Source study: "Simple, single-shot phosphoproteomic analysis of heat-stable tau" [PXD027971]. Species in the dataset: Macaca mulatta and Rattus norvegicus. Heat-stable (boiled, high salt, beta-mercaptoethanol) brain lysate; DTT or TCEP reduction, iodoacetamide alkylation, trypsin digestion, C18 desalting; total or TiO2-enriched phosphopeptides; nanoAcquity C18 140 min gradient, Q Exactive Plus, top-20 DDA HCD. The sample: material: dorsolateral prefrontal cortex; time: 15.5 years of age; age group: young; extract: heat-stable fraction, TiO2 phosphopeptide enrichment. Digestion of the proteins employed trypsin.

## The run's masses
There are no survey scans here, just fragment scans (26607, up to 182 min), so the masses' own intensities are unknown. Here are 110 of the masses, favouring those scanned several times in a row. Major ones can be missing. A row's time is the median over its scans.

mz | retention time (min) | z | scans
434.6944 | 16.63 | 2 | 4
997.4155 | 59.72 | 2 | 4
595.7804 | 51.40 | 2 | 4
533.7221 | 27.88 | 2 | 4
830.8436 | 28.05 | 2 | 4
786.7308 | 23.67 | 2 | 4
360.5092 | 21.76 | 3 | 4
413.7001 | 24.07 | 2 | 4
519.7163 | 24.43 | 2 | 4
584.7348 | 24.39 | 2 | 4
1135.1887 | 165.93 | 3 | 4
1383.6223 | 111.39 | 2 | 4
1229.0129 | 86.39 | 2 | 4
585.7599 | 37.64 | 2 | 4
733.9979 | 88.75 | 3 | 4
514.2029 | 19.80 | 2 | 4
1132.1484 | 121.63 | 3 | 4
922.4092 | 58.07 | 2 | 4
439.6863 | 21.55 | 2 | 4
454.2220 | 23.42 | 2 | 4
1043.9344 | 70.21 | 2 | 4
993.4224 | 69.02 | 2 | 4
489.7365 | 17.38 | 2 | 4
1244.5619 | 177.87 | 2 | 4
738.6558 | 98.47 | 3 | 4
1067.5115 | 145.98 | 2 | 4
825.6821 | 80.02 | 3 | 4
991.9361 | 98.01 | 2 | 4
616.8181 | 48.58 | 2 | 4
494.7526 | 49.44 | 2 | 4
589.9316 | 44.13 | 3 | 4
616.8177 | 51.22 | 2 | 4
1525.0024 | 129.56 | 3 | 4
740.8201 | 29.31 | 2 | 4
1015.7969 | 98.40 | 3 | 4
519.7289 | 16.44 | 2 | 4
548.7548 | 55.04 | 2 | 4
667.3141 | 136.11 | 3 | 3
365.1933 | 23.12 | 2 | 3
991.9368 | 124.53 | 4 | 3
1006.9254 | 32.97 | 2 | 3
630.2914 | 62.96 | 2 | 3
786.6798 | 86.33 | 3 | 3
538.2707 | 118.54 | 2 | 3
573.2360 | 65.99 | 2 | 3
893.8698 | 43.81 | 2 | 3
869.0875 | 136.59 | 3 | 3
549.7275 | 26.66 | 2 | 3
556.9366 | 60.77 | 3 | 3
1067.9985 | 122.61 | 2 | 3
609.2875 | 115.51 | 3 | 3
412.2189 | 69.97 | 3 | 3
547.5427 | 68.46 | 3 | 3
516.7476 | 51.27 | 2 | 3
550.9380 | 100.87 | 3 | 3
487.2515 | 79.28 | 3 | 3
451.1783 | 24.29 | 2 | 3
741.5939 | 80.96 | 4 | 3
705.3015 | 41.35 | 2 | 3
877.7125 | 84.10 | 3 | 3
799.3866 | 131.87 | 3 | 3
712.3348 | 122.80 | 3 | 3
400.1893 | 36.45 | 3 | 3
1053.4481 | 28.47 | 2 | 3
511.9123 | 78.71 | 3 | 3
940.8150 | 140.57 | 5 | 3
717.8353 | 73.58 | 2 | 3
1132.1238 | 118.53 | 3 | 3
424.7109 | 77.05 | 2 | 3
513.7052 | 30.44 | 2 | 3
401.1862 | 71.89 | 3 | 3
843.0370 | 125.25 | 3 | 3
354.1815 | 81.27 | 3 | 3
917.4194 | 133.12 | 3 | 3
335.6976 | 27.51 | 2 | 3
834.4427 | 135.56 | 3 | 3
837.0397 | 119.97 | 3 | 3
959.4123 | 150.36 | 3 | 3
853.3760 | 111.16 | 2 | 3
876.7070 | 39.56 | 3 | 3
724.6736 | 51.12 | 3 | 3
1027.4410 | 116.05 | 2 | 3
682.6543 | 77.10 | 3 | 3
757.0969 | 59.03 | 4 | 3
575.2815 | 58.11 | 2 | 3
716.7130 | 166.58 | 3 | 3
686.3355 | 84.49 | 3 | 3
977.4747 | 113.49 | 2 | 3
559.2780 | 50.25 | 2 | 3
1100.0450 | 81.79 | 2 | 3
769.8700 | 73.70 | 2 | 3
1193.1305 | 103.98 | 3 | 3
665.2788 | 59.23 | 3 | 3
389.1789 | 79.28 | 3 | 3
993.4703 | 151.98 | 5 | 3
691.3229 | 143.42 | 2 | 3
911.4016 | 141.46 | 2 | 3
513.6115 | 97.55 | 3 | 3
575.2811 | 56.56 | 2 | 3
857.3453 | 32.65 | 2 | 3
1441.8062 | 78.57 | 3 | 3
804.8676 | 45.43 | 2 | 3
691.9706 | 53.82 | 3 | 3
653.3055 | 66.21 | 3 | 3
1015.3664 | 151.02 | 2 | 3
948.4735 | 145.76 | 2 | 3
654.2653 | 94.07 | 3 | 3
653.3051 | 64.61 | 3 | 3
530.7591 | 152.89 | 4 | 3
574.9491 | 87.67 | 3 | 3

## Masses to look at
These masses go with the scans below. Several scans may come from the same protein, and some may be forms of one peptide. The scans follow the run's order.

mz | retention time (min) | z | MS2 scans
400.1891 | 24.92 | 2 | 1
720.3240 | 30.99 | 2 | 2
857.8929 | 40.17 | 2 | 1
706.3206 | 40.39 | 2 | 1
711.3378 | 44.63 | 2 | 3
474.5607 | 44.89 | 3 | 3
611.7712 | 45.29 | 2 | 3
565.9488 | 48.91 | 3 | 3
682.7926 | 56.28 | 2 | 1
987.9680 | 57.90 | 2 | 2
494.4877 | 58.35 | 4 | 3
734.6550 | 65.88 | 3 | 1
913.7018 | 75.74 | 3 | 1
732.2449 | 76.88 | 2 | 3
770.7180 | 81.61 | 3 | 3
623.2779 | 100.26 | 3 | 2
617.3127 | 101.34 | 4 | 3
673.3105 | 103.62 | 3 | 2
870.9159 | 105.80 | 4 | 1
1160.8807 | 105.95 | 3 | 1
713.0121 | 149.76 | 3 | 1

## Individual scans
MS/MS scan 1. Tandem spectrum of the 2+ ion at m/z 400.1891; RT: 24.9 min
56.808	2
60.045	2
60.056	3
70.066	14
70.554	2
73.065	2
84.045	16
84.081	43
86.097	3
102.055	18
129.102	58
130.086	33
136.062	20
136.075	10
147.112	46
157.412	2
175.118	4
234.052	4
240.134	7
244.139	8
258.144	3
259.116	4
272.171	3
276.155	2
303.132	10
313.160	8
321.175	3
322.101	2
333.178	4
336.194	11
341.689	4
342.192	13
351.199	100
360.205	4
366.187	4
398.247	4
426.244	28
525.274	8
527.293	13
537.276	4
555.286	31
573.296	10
Peak annotations: no assignments
First choice: not identified

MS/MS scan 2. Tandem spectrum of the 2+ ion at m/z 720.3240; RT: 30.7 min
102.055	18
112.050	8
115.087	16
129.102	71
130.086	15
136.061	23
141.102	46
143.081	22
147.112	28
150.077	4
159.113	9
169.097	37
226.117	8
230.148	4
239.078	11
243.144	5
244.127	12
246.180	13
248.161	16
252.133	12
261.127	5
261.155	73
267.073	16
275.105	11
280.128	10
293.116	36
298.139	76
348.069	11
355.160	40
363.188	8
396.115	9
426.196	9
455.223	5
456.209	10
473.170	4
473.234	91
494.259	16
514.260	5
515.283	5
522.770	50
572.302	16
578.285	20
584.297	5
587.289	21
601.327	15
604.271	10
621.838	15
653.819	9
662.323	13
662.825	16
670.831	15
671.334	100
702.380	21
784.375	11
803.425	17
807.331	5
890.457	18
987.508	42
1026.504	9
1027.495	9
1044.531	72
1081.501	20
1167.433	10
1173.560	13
Peak annotations: 102.06 -> imm. E | 129.10 -> y1-H2O | 130.09 -> y1-NH3 | 147.11 -> y1 | 169.10 -> b2-H3PO4 | 230.15 -> internal TK | 239.08 -> a2 | 243.14 -> y2-H2O | 244.13 -> y2-NH3 | 261.16 -> y2 | 267.07 -> b2 | 298.14 -> b3-H3PO4 | 355.16 -> b4-H3PO4 | 396.12 -> b3 | 455.22 -> y4-H2O | 456.21 -> y4-NH3 | 473.23 -> y4 | 494.26 -> y9++ | 514.26 -> y10-NH3++ | 515.28 -> internal PSTTK | 522.77 -> y10++ | 578.29 -> y11-H2O++ | 584.30 -> y5-NH3 | 587.29 -> y11++ | 601.33 -> y5 | 671.33 -> parent-H3PO4++ | 702.38 -> y6 | 803.43 -> y7 | 890.46 -> y8 | 987.51 -> y9 | 1027.50 -> y10-NH3 | 1044.53 -> y10 | 1081.50 -> b11-H3PO4 | 1173.56 -> y11
First choice: S[Phospho]VEGPSTTKPDNK - high

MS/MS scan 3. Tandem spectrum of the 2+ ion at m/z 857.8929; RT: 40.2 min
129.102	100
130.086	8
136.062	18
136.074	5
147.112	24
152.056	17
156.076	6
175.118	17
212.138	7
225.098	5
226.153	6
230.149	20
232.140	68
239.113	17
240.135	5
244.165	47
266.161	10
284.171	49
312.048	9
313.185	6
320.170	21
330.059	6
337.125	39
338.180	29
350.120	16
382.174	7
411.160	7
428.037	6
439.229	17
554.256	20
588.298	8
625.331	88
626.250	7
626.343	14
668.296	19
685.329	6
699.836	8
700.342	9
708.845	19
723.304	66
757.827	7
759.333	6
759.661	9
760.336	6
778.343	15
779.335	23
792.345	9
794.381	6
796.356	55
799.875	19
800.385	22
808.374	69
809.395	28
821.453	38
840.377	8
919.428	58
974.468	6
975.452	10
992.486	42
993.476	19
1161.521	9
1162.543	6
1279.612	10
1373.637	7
Peak annotations: 129.10 -> y1-H2O | 130.09 -> y1-NH3 | 147.11 -> y1 | 225.10 -> internal SH | 226.15 -> y2-H2O | 239.11 -> internal HT | 244.17 -> y2 | 313.19 -> y3-H3PO4 | 320.17 -> b3-H2O | 338.18 -> b3 | 411.16 -> y3 | 439.23 -> b4 | 554.26 -> b5 | 625.33 -> y6-H3PO4 | 626.25 -> y5 | 668.30 -> b6 | 708.85 -> y13-H3PO4++ | 723.30 -> y6 | 757.83 -> y13++ | 778.34 -> b7-H2O | 779.34 -> b7-NH3 | 792.35 -> y14-H2O++ | 796.36 -> b7 | 821.45 -> y8-H3PO4 | 919.43 -> y8 | 974.47 -> b9-H2O | 975.45 -> b9-NH3 | 992.49 -> b9 | 1161.52 -> y10 | 1279.61 -> y12-H3PO4 | 1373.64 -> b13-H3PO4
First choice: LSHTDNQPVPSQS[Phospho]PK - high

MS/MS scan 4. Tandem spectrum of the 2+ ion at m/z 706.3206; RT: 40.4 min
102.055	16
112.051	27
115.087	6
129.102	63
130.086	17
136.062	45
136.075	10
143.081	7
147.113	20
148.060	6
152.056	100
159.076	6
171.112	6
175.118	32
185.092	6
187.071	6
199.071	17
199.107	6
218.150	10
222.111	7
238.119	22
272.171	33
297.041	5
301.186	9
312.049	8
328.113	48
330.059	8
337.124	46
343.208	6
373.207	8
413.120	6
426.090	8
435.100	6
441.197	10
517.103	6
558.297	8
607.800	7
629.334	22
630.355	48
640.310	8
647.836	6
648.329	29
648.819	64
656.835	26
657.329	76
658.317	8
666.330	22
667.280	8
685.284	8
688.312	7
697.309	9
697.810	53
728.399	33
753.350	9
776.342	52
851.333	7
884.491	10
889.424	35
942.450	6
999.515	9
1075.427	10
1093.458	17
Peak annotations: no assignments
First choice: unassigned

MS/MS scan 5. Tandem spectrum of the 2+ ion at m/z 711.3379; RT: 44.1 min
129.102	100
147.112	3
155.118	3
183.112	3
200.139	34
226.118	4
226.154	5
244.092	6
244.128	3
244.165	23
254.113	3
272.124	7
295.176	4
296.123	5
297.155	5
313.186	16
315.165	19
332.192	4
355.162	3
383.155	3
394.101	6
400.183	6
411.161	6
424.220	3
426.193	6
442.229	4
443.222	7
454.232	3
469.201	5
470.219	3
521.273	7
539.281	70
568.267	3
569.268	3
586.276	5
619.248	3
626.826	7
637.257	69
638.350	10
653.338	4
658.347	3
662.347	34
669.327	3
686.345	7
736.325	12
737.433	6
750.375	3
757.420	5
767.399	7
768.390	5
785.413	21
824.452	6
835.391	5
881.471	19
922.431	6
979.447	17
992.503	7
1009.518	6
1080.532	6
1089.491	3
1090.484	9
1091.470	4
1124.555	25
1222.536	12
Peak annotations: 129.10 -> y1-H2O | 147.11 -> y1 | 183.11 -> b2-NH3 | 200.14 -> b2 | 226.15 -> y2-H2O | 244.09 -> internal DQ | 244.13 -> internal KD | 244.17 -> y2 | 297.16 -> b3-H2O | 313.19 -> y3-H3PO4 | 315.17 -> b3 | 394.10 -> internal PES[Phospho] | 411.16 -> y3 | 426.19 -> b4-NH3 | 442.23 -> y4-H3PO4 | 443.22 -> b4 | 539.28 -> y5-H3PO4 | 569.27 -> b6-H2O | 619.25 -> y5-H2O | 626.83 -> y12-H3PO4++ | 637.26 -> y5 | 638.35 -> y6-H3PO4 | 658.35 -> a7 | 662.35 -> parent-H3PO4++ | 686.35 -> b7 | 736.33 -> y6 | 757.42 -> a8 | 767.40 -> b8-H2O | 768.39 -> b8-NH3 | 785.41 -> b8 | 824.45 -> y8-H3PO4 | 835.39 -> y7 | 881.47 -> y9-H3PO4 | 922.43 -> y8 | 979.45 -> y9 | 1080.53 -> b11-H3PO4 | 1089.49 -> y10-H2O | 1090.48 -> y10-NH3 | 1124.56 -> y11-H3PO4 | 1222.54 -> y11
First choice: AKDQGSVVPES[Phospho]PK - high

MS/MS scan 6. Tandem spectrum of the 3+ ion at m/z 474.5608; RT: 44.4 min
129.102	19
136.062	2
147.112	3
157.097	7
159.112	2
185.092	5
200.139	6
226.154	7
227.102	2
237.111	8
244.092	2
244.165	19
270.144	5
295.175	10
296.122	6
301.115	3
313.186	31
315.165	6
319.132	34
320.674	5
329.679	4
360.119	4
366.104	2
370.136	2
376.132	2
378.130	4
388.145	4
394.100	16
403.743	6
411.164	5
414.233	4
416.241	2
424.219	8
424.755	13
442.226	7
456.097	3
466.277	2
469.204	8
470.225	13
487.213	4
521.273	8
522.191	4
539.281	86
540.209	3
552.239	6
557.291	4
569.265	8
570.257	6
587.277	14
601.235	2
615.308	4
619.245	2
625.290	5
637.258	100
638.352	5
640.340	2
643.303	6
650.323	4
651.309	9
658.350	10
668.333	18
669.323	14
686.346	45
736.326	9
Same neutral mass as scan 5, at another charge and at about the same time. Shared peaks include that scan's b2, b3, b7, y1, y2, y3, y5 and y6.
Peak annotations: 129.10 -> y1-H2O | 147.11 -> y1 | 157.10 -> y3-H3PO4++ | 200.14 -> b2 | 226.15 -> y2-H2O | 227.10 -> internal PE | 244.09 -> internal DQ | 244.17 -> y2 | 270.14 -> y5-H3PO4++ | 301.12 -> internal DQG | 313.19 -> y3-H3PO4 | 315.17 -> b3 | 319.13 -> y5++ | 388.15 -> internal DQGS | 394.10 -> internal PES[Phospho] | 411.16 -> y3 | 442.23 -> y4-H3PO4 | 522.19 -> y4-H2O | 539.28 -> y5-H3PO4 | 540.21 -> y4 | 569.27 -> b6-H2O | 587.28 -> b6 | 619.25 -> y5-H2O | 637.26 -> y5 | 638.35 -> y6-H3PO4 | 658.35 -> a7 | 668.33 -> b7-H2O | 669.32 -> b7-NH3 | 686.35 -> b7 | 736.33 -> y6
First choice: AKDQGSVVPES[Phospho]PK - high

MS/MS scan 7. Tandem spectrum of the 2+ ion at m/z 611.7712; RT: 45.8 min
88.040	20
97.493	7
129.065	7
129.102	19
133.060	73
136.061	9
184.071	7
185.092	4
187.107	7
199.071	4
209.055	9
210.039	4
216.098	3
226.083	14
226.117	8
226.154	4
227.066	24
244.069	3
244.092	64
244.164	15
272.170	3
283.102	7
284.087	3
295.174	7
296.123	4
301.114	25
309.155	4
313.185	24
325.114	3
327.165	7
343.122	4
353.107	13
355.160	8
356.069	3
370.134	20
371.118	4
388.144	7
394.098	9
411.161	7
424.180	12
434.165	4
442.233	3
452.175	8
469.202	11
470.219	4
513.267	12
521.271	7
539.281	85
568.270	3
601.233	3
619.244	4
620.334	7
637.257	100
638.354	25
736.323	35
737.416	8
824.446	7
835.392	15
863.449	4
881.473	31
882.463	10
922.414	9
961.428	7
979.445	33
Against scan 6, this peptide measures about 199.13 Da lighter. The peaks in common include that scan's y2, y3, y5 and y6. Moved by the same mass: that scan's b6 to 388.14 (b4 here).
Peak annotations: 88.04 -> a1 | 129.10 -> y1-H2O | 187.11 -> internal SV | 216.10 -> a2 | 226.08 -> b2-H2O | 226.15 -> y2-H2O | 227.07 -> b2-NH3 | 244.09 -> b2 | 244.16 -> y2 | 283.10 -> b3-H2O | 284.09 -> b3-NH3 | 301.11 -> b3 | 313.19 -> y3-H3PO4 | 370.13 -> b4-H2O | 371.12 -> b4-NH3 | 388.14 -> b4 | 394.10 -> internal PES[Phospho] | 411.16 -> y3 | 469.20 -> b5-H2O | 539.28 -> y5-H3PO4 | 568.27 -> b6-H2O | 619.24 -> y5-H2O | 637.26 -> y5 | 638.35 -> y6-H3PO4 | 736.32 -> y6 | 737.42 -> y7-H3PO4 | 824.45 -> y8-H3PO4 | 835.39 -> y7 | 881.47 -> y9-H3PO4 | 961.43 -> y9-H2O | 979.45 -> y9
First choice: DQGSVVPES[Phospho]PK - high

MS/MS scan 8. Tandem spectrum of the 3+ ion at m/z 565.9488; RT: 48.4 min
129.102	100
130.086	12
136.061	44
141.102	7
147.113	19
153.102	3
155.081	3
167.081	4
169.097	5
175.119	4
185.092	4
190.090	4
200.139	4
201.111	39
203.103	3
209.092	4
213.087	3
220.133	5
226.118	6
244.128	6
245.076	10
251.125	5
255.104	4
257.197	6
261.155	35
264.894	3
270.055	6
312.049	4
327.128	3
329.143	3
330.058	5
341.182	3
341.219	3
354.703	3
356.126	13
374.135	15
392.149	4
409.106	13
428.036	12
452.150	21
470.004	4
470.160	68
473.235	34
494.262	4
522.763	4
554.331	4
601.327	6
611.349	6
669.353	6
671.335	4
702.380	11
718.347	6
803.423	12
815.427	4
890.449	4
Relative to scan 2, this peptide measures about 256.19 Da heavier. The peaks in common include that scan's y2, y4, y5, y6, y7, y8, y9++ and y10++.
Peak annotations: 129.10 -> b2++ | 130.09 -> y1-NH3 | 147.11 -> y1 | 155.08 -> internal GP | 167.08 -> internal PS-H2O | 185.09 -> internal PS | 203.10 -> internal TT | 213.09 -> internal PD | 244.13 -> y2-NH3 | 257.20 -> b2 | 261.16 -> y2 | 327.13 -> internal PDN | 341.18 -> internal KPD | 354.70 -> b7-H3PO4++ | 473.24 -> y4 | 494.26 -> y9++ | 522.76 -> y10++ | 554.33 -> b5-H3PO4 | 601.33 -> y5 | 611.35 -> b6-H3PO4 | 669.35 -> b13-H3PO4++ | 671.34 -> y13-H3PO4++ | 702.38 -> y6 | 718.35 -> b13++ | 803.42 -> y7 | 890.45 -> y8
First choice: KKS[Phospho]VEGPSTTKPDNK - high

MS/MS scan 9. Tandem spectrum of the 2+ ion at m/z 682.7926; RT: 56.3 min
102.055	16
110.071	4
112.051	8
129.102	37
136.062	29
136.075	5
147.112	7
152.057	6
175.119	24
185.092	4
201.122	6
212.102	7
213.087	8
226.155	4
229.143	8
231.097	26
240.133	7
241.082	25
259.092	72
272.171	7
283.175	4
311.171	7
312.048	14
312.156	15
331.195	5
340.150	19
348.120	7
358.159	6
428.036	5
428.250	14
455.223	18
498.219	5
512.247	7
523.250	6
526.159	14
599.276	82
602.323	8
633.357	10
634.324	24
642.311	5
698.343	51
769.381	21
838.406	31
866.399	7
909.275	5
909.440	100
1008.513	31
Peak annotations: 102.06 -> a1 | 136.08 -> imm. Y | 175.12 -> y1 | 231.10 -> a2 | 241.08 -> b2-H2O | 259.09 -> b2 | 340.15 -> b3-H2O | 358.16 -> b3 | 455.22 -> y9-H3PO4++ | 498.22 -> b5-H3PO4 | 512.25 -> y4 | 599.28 -> y5 | 698.34 -> y6 | 769.38 -> y7 | 838.41 -> y8-H3PO4 | 909.44 -> y9-H3PO4 | 1008.51 -> y10-H3PO4
First choice: EEVAS[Phospho]AVSSSYR - high

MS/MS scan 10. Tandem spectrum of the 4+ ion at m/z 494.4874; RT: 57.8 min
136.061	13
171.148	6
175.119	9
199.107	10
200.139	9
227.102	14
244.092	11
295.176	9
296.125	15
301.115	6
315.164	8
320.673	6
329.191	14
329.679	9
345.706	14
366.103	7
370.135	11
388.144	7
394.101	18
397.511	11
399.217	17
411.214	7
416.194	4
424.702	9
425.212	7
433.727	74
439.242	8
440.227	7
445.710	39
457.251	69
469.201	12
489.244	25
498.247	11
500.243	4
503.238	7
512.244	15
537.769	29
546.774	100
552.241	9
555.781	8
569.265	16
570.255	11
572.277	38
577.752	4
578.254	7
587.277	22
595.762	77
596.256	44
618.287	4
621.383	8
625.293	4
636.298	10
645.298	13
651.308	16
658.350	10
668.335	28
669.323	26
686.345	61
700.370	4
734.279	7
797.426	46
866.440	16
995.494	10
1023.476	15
Compared with scan 5, this peptide measures about 553.26 Da heavier. The peaks in common include that scan's b2, b3 and b7. Moved by the same mass: scan 5's y1 to 700.37 (y6 here), y2 to 797.43 (y7 here).
Peak annotations: 175.12 -> y1 | 199.11 -> internal PE-CO | 200.14 -> b2 | 227.10 -> internal PE | 244.09 -> internal DQ | 301.12 -> internal DQG | 315.16 -> b3 | 329.19 -> y3 | 388.14 -> internal DQGS | 394.10 -> internal PES[Phospho] | 397.51 -> y10+++ | 399.22 -> y7++ | 425.21 -> b4-H2O | 433.73 -> y8-H3PO4++ | 439.24 -> y4-H2O | 440.23 -> y4-NH3 | 457.25 -> y4 | 498.25 -> y9-H3PO4++ | 500.24 -> b5 | 546.77 -> y10-H3PO4++ | 569.27 -> b6-H2O | 570.26 -> b6-NH3 | 572.28 -> y5 | 587.28 -> b6 | 595.76 -> y10++ | 636.30 -> y11-H2O++ | 645.30 -> y11++ | 658.35 -> a7 | 668.34 -> b7-H2O | 669.32 -> b7-NH3 | 686.35 -> b7 | 700.37 -> y6 | 734.28 -> internal PES[Phospho]PKD | 797.43 -> y7 | 866.44 -> y8-H3PO4 | 995.49 -> y9-H3PO4
First choice: AKDQGSVVPES[Phospho]PKDQGPR - high

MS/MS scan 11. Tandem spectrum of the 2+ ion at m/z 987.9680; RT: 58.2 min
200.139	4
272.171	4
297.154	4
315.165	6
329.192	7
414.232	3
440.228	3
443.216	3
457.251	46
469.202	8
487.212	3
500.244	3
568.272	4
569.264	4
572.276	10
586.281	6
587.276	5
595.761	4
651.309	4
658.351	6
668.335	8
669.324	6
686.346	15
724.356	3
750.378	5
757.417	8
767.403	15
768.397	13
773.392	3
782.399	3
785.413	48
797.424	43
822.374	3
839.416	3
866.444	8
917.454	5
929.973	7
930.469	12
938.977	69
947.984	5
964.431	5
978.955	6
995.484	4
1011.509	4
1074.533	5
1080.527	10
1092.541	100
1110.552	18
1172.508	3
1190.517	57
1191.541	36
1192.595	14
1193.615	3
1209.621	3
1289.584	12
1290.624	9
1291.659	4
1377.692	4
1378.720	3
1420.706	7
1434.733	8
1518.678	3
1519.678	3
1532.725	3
The same neutral mass as scan 10, at another charge and at about the same time. Recurring here: that scan's b5, b6, b7, y3, y4, y5, y7 and y10++.
Peak annotations: 200.14 -> b2 | 272.17 -> y2 | 297.15 -> b3-H2O | 315.17 -> b3 | 329.19 -> y3 | 440.23 -> y4-NH3 | 457.25 -> y4 | 500.24 -> b5 | 569.26 -> b6-H2O | 572.28 -> y5 | 587.28 -> b6 | 595.76 -> y10++ | 658.35 -> a7 | 668.34 -> b7-H2O | 669.32 -> b7-NH3 | 686.35 -> b7 | 757.42 -> a8 | 767.40 -> b8-H2O | 785.41 -> b8 | 797.42 -> y7 | 822.37 -> y15-NH3++ | 839.42 -> y16-H3PO4++ | 866.44 -> y8-H3PO4 | 938.98 -> parent-H3PO4++ | 978.96 -> parent-H2O++ | 995.48 -> y9-H3PO4 | 1011.51 -> b10 | 1080.53 -> b11-H3PO4 | 1092.54 -> y10-H3PO4 | 1172.51 -> y10-H2O | 1190.52 -> y10 | 1289.58 -> y11 | 1420.71 -> b14-H3PO4 | 1434.73 -> y14-H3PO4 | 1518.68 -> b14 | 1519.68 -> b14 M+1
First choice: AKDQGSVVPES[Phospho]PKDQGPR - high

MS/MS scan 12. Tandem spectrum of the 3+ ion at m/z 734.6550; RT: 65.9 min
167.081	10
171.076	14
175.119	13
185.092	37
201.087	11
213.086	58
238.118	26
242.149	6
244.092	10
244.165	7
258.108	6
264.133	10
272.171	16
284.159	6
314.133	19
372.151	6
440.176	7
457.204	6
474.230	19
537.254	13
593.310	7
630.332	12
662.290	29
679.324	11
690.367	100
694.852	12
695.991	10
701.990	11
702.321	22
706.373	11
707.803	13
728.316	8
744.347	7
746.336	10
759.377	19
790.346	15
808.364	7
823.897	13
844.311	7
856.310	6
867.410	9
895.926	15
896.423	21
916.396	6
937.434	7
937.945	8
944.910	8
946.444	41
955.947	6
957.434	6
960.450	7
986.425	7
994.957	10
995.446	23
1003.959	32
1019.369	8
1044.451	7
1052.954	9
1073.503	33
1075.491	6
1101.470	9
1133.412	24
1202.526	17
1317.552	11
Peak annotations: 175.12 -> y1 | 185.09 -> a2 | 213.09 -> b2 | 272.17 -> y2 | 314.13 -> b3 | 440.18 -> b5-H2O | 593.31 -> y5 | 630.33 -> y12-H3PO4++ | 679.32 -> y12++ | 690.37 -> y6 | 694.85 -> y13-H3PO4++ | 701.99 -> parent-H3PO4+++ | 702.32 -> parent-H3PO4+++ M+1 | 707.80 -> b14-H3PO4++ | 808.36 -> y14++ | 823.90 -> y15-H3PO4++ | 867.41 -> y16-H3PO4++ | 895.93 -> y17-H3PO4++ | 896.42 -> y17-H3PO4++ M+1 | 916.40 -> y16++ | 944.91 -> y17++ | 946.44 -> y18-H3PO4++ | 986.43 -> y18-H2O++ | 1003.96 -> y19-H3PO4++ | 1052.95 -> y19++ | 1101.47 -> parent++
First choice: PDTGSEEEGS[Phospho]SRLSPPHSPR - very low; else PDTGSEEEGSSRLS[Phospho]PPHSPR - very low; else PDTGSEEEGSS[Phospho]RLSPPHSPR - very low

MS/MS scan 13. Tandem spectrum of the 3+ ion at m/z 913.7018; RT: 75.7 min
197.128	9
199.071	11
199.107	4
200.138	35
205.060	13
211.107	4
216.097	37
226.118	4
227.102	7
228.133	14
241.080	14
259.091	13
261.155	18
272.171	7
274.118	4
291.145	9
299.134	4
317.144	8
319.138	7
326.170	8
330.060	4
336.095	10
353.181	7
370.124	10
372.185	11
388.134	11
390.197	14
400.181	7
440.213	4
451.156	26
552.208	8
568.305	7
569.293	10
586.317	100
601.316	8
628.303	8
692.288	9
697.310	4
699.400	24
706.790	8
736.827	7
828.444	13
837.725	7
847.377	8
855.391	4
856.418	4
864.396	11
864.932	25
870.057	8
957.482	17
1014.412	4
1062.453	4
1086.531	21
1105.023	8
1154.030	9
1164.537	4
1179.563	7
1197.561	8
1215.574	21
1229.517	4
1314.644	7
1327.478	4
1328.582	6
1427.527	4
Peak annotations: 197.13 -> internal PV | 199.07 -> b2-NH3 | 216.10 -> b2 | 241.08 -> internal EE-H2O | 259.09 -> internal EE | 261.16 -> y2 | 299.13 -> b3-H2O | 317.14 -> b3 | 326.17 -> internal PVE | 370.12 -> internal EEE-H2O | 372.19 -> y3-H2O | 388.13 -> internal EEE | 390.20 -> y3 | 400.18 -> b4-H2O | 440.21 -> internal PVEN | 568.31 -> y5-H2O | 569.29 -> y5-NH3 | 586.32 -> y5 | 699.40 -> y6 | 828.44 -> y7 | 847.38 -> b8 | 957.48 -> y8 | 1086.53 -> y9 | 1197.56 -> y10-H2O | 1215.57 -> y10 | 1314.64 -> y11 | 1327.48 -> b12-H3PO4
First choice: SQTTTGRDS[Phospho]DT[Phospho]DVEEEELPVENK - low; else SQTT[Phospho]TGRDS[Phospho]DTDVEEEELPVENK - very low; else SQTTT[Phospho]GRDS[Phospho]DTDVEEEELPVENK - very low; else SQTT[Phospho]TGRDSDT[Phospho]DVEEEELPVENK - very low

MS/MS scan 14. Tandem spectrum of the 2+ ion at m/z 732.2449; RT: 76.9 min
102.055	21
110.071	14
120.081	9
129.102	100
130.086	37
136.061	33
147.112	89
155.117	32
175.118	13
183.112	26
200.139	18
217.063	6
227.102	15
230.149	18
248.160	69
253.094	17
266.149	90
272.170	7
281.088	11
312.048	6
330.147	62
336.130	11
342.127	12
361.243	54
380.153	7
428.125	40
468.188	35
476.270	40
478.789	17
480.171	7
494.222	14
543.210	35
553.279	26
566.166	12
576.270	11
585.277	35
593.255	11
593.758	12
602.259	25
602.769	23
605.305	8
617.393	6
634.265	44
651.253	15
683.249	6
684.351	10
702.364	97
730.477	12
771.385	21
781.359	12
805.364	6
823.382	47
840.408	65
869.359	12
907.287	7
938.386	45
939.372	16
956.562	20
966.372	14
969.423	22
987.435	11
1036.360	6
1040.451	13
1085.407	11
Peak annotations: no assignments
First choice: unassigned

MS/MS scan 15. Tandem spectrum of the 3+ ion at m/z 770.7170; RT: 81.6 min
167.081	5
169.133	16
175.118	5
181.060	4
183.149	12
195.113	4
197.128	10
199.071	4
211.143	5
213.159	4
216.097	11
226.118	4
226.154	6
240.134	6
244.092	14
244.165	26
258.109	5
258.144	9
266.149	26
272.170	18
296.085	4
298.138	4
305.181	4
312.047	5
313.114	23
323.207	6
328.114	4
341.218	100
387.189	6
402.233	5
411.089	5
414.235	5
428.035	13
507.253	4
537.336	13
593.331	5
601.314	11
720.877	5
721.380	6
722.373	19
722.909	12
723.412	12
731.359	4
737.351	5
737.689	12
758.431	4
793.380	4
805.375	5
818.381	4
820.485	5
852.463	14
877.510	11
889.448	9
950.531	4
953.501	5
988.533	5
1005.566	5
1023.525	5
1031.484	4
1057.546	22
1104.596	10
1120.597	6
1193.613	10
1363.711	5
Peak annotations: 169.13 -> internal PV-CO | 195.11 -> internal PP | 197.13 -> internal PV | 216.10 -> a2 | 226.15 -> y2-H2O | 244.09 -> b2 | 244.17 -> y2 | 313.11 -> b3-H3PO4 | 323.21 -> y3-H2O | 341.22 -> y3 | 402.23 -> y8-NH3++ | 411.09 -> b3 | 537.34 -> y5 | 722.91 -> y14++ | 723.41 -> y14++ M+1 | 758.43 -> y15++ | 820.49 -> y8 | 852.46 -> y17++ | 877.51 -> y9 | 950.53 -> y19++ | 988.53 -> y10-NH3 | 1005.57 -> y10 | 1120.60 -> y11
First choice: NES[Phospho]PVTSAPVKDQGPSVPVPPK - high

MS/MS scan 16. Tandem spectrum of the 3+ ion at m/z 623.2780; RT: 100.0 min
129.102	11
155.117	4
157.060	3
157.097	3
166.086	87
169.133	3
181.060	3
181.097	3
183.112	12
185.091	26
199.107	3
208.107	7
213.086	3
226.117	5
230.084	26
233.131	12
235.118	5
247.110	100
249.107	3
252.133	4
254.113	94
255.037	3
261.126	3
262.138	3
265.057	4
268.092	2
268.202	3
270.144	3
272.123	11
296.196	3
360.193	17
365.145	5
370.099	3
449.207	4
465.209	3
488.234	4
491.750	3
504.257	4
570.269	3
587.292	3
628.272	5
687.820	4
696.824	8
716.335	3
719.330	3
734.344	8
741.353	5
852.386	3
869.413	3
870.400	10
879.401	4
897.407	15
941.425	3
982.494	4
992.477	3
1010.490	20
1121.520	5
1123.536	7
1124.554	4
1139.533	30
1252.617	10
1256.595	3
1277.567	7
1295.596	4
Peak annotations: 183.11 -> b2-CH4SO | 185.09 -> y2-H3PO4 | 247.11 -> b2 | 252.13 -> internal PTA-H2O | 265.06 -> y2-H2O | 270.14 -> internal PTA | 272.12 -> y3-H3PO4 | 296.20 -> b3-CH4SO | 360.19 -> b3 | 370.10 -> y3 | 465.21 -> internal PHTE | 504.26 -> internal PTAPH | 628.27 -> internal PHTEY | 741.35 -> internal PHTEYI | 1256.60 -> b11
First choice: VM[Oxidation]IPTAPHTEYIESS[Phospho]P - fairly high

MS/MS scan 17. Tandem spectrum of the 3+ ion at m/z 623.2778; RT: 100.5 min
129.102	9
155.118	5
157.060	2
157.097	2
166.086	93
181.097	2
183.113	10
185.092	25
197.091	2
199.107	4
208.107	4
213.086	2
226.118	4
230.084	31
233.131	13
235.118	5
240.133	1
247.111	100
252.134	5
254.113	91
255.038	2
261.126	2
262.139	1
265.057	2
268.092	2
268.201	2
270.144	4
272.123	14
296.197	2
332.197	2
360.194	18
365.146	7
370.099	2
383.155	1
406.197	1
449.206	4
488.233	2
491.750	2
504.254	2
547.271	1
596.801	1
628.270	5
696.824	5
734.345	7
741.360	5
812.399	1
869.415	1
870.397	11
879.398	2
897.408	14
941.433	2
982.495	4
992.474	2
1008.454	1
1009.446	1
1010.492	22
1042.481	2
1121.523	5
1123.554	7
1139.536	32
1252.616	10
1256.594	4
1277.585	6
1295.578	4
The same precursor as scan 16. The peaks in common include scan 16's b2, b3, b11 and y3.
Peak annotations: 183.11 -> b2-CH4SO | 185.09 -> y2-H3PO4 | 247.11 -> b2 | 252.13 -> internal PTA-H2O | 265.06 -> y2-H2O | 270.14 -> internal PTA | 272.12 -> y3-H3PO4 | 296.20 -> b3-CH4SO | 332.20 -> a3 | 360.19 -> b3 | 370.10 -> y3 | 406.20 -> internal EYI | 504.25 -> internal PTAPH | 547.27 -> b10++ | 628.27 -> internal PHTEY | 1256.59 -> b11
First choice: VM[Oxidation]IPTAPHTEYIESS[Phospho]P - fairly high

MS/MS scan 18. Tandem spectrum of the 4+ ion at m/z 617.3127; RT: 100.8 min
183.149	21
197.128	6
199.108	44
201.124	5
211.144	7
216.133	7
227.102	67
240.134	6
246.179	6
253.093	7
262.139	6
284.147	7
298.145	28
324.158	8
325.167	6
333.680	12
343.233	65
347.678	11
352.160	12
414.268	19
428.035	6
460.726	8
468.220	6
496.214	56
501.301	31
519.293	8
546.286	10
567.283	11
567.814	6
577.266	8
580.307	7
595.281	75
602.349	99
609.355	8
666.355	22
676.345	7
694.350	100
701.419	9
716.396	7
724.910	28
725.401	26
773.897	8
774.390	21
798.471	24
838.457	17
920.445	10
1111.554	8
Peak annotations: 183.15 -> internal PL-CO | 197.13 -> internal VP | 201.12 -> internal VT | 211.14 -> internal PL | 216.13 -> a2 | 227.10 -> b2-NH3 | 246.18 -> y2 | 253.09 -> internal DH | 298.15 -> b5++ | 343.23 -> y3 | 347.68 -> b6++ | 352.16 -> internal DHV | 414.27 -> y4 | 460.73 -> b8++ | 468.22 -> a4 | 496.21 -> b4 | 501.30 -> y5 | 577.27 -> b5-H2O | 595.28 -> b5 | 602.35 -> y6 | 666.36 -> a6 | 676.35 -> b6-H2O | 694.35 -> b6 | 701.42 -> y7 | 724.91 -> y14-H3PO4++ | 773.90 -> y14++ | 798.47 -> y8 | 920.45 -> b8
First choice: DKDHVVPEPLKNES[Phospho]PVTSAPVK - high

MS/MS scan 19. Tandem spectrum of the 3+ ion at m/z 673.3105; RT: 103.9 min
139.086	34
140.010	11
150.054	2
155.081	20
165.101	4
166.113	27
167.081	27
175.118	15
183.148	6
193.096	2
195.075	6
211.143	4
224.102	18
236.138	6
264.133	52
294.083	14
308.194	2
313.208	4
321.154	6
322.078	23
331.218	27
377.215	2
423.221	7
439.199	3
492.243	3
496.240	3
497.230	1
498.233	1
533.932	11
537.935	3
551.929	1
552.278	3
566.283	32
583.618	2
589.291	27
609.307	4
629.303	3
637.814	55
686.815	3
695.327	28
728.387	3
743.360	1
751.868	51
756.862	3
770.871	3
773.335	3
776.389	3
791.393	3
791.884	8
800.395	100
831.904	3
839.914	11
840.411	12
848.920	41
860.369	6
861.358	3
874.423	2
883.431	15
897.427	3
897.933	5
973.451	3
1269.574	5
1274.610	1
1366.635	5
Peak annotations: no assignments
First choice: no reliable match

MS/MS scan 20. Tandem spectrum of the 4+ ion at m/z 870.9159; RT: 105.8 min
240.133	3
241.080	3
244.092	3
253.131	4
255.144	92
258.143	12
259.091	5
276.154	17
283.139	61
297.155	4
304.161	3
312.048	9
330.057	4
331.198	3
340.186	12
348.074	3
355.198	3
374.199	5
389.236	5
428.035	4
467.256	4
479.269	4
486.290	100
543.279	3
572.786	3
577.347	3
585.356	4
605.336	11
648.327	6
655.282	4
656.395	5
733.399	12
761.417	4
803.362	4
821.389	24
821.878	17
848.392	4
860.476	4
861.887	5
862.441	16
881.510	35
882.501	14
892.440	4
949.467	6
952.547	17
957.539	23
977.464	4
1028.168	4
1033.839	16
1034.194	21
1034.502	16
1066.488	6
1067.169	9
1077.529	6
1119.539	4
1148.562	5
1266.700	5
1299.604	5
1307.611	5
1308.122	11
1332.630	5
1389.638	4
Peak annotations: 255.14 -> a4 | 258.14 -> y2-H2O | 276.15 -> y2 | 283.14 -> b4 | 297.16 -> internal APQ | 340.19 -> internal PLE | 355.20 -> internal PGLS | 389.24 -> y3 | 486.29 -> y4 | 572.79 -> b12++ | 585.36 -> y5 | 605.34 -> internal PGLSHL | 656.40 -> y6 | 881.51 -> y8 | 952.55 -> y9 | 977.46 -> y27+++ | 1066.49 -> y30+++ | 1119.54 -> y22-H3PO4++ | 1266.70 -> y12 | 1299.60 -> b27-H3PO4++
First choice: GPGAPGLSHLQESQAGS[Phospho]DTDVEEGKAPQAVPLEK via the M+1 peak - low; else GPGAPGLSHLQES[Phospho]QAGSDTDVEEGKAPQAVPLEK via the M+1 peak - very low; else GPGAPGLSHLQESQAGSDT[Phospho]DVEEGKAPQAVPLEK via the M+1 peak - very low

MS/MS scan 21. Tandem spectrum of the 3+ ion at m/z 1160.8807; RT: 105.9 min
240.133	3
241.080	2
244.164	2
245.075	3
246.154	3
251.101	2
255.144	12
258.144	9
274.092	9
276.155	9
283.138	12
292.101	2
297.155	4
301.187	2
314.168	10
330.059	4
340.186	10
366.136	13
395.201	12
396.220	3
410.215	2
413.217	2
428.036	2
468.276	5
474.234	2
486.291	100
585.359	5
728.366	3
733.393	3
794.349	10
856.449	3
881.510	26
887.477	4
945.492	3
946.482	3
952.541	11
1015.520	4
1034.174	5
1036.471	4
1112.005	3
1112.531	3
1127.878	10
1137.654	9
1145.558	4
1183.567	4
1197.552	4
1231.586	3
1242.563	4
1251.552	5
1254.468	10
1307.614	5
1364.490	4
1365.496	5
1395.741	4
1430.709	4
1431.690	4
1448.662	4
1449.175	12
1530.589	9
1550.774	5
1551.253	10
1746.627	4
Peak annotations: 255.14 -> a4 | 258.14 -> y2-H2O | 276.16 -> y2 | 283.14 -> b4 | 297.16 -> internal APQ | 340.19 -> internal PLE | 395.20 -> internal GLSH | 396.22 -> internal PQAV | 468.28 -> y4-H2O | 486.29 -> y4 | 585.36 -> y5 | 881.51 -> y8 | 887.48 -> b10 | 952.54 -> y9 | 1015.52 -> b11 | 1127.88 -> parent-H3PO4+++ | 1137.65 -> y11 | 1231.59 -> b13 | 1395.74 -> y13 | 1430.71 -> b15 | 1448.66 -> b30-H3PO4++ | 1449.18 -> b30-H3PO4++ M+1
First choice: GPGAPGLSHLQESQAGS[Phospho]DTDVEEGKAPQAVPLEK via the M+1 peak - very low; else GPGAPGLSHLQESQAGSDT[Phospho]DVEEGKAPQAVPLEK via the M+1 peak - very low; else GPGAPGLSHLQESQ[Deamidated]AGS[Phospho]DTDVEEGKAPQAVPLEK - very low; else GPGAPGLSHLQ[Deamidated]ESQAGS[Phospho]DTDVEEGKAPQAVPLEK - very low

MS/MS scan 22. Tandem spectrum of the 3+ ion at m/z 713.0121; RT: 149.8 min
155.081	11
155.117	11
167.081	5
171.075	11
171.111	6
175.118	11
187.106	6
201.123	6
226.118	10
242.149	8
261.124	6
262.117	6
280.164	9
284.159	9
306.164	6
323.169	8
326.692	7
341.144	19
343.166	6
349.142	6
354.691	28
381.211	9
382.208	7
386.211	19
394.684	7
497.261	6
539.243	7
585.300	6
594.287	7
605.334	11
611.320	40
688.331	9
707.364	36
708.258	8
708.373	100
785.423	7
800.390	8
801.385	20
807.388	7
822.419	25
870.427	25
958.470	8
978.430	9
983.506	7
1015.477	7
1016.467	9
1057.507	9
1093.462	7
Peak annotations: 175.12 -> y1 | 201.12 -> internal LS | 226.12 -> internal PQ | 262.12 -> internal FN | 280.16 -> b3-H3PO4 | 306.16 -> y5++ | 323.17 -> internal PPQ | 341.14 -> internal PAGD | 354.69 -> y6++ | 386.21 -> y3 | 585.30 -> y10++ | 594.29 -> b7-H3PO4 | 611.32 -> y5 | 707.36 -> b8-H3PO4 | 708.37 -> y6 | 807.39 -> y14-H2O++ | 822.42 -> y7 | 870.43 -> b9-H3PO4 | 983.51 -> b10-H3PO4
First choice: S[Phospho]LPAGDALYLSFNPPQPNR - medium; else SLPAGDALYLS[Phospho]FNPPQPNR - very low

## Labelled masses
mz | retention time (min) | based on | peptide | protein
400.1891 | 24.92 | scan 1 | no label | -
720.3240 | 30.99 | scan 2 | S[Phospho]VEGPSTTKPDNK | MAP6
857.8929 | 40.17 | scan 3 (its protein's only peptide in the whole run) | LSHTDNQPVPSQS[Phospho]PK | ICA1L (rests on one peptide)
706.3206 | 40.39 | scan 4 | no label | -
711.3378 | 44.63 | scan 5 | AKDQGSVVPES[Phospho]PK | MAP6
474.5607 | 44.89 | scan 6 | AKDQGSVVPES[Phospho]PK | MAP6
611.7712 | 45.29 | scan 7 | DQGSVVPES[Phospho]PK | MAP6
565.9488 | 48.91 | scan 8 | KKS[Phospho]VEGPSTTKPDNK | MAP6
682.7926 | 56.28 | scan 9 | EEVAS[Phospho]AVSSSYR | MAP6
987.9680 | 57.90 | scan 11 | AKDQGSVVPES[Phospho]PKDQGPR | MAP6
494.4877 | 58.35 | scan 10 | AKDQGSVVPES[Phospho]PKDQGPR | MAP6
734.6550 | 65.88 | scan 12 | PDTGSEEEGS[Phospho]SRLSPPHSPR (site uncertain) | ARHGEF2
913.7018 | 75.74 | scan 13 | SQTTTGRDS[Phospho]DT[Phospho]DVEEEELPVENK (site uncertain) | MDC1
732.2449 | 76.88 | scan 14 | no label | -
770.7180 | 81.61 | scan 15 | NES[Phospho]PVTSAPVKDQGPSVPVPPK | MAP6
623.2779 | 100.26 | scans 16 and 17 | VM[Oxidation]IPTAPHTEYIESS[Phospho]P | MAP6
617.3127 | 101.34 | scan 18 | DKDHVVPEPLKNES[Phospho]PVTSAPVK | MAP6
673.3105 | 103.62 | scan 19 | no label | -
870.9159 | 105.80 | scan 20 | GPGAPGLSHLQESQAGS[Phospho]DTDVEEGKAPQAVPLEK via the M+1 peak (site uncertain) | MDC1
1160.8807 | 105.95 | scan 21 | GPGAPGLSHLQESQAGS[Phospho]DTDVEEGKAPQAVPLEK via the M+1 peak (modification uncertain) | MDC1
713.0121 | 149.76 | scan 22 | S[Phospho]LPAGDALYLSFNPPQPNR (site uncertain) | ARHGEF2

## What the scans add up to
- Scans 2, 5, 6, 7, 8, 9, 10, 11, 15, 16, 17 and 18: 9 peptides of Microtubule associated protein 6 (MAP6, A0A5F8AFI8). These scans cover residues 292-303, 411-425, 507-539, 549-566 and 777-792 of its 792 residues.
- Scans 12 and 22: 2 peptides of Rho guanine nucleotide exchange factor 2 (ARHGEF2, F7BYT9). These scans cover residues 1145-1163 and 1202-1221 of its 1245 residues.
- Scans 13, 20 and 21: 2 peptides of Mediator of DNA damage checkpoint protein 1 (MDC1, Q5TM68). These scans cover residues 362-395 and 447-469 of its 2173 residues.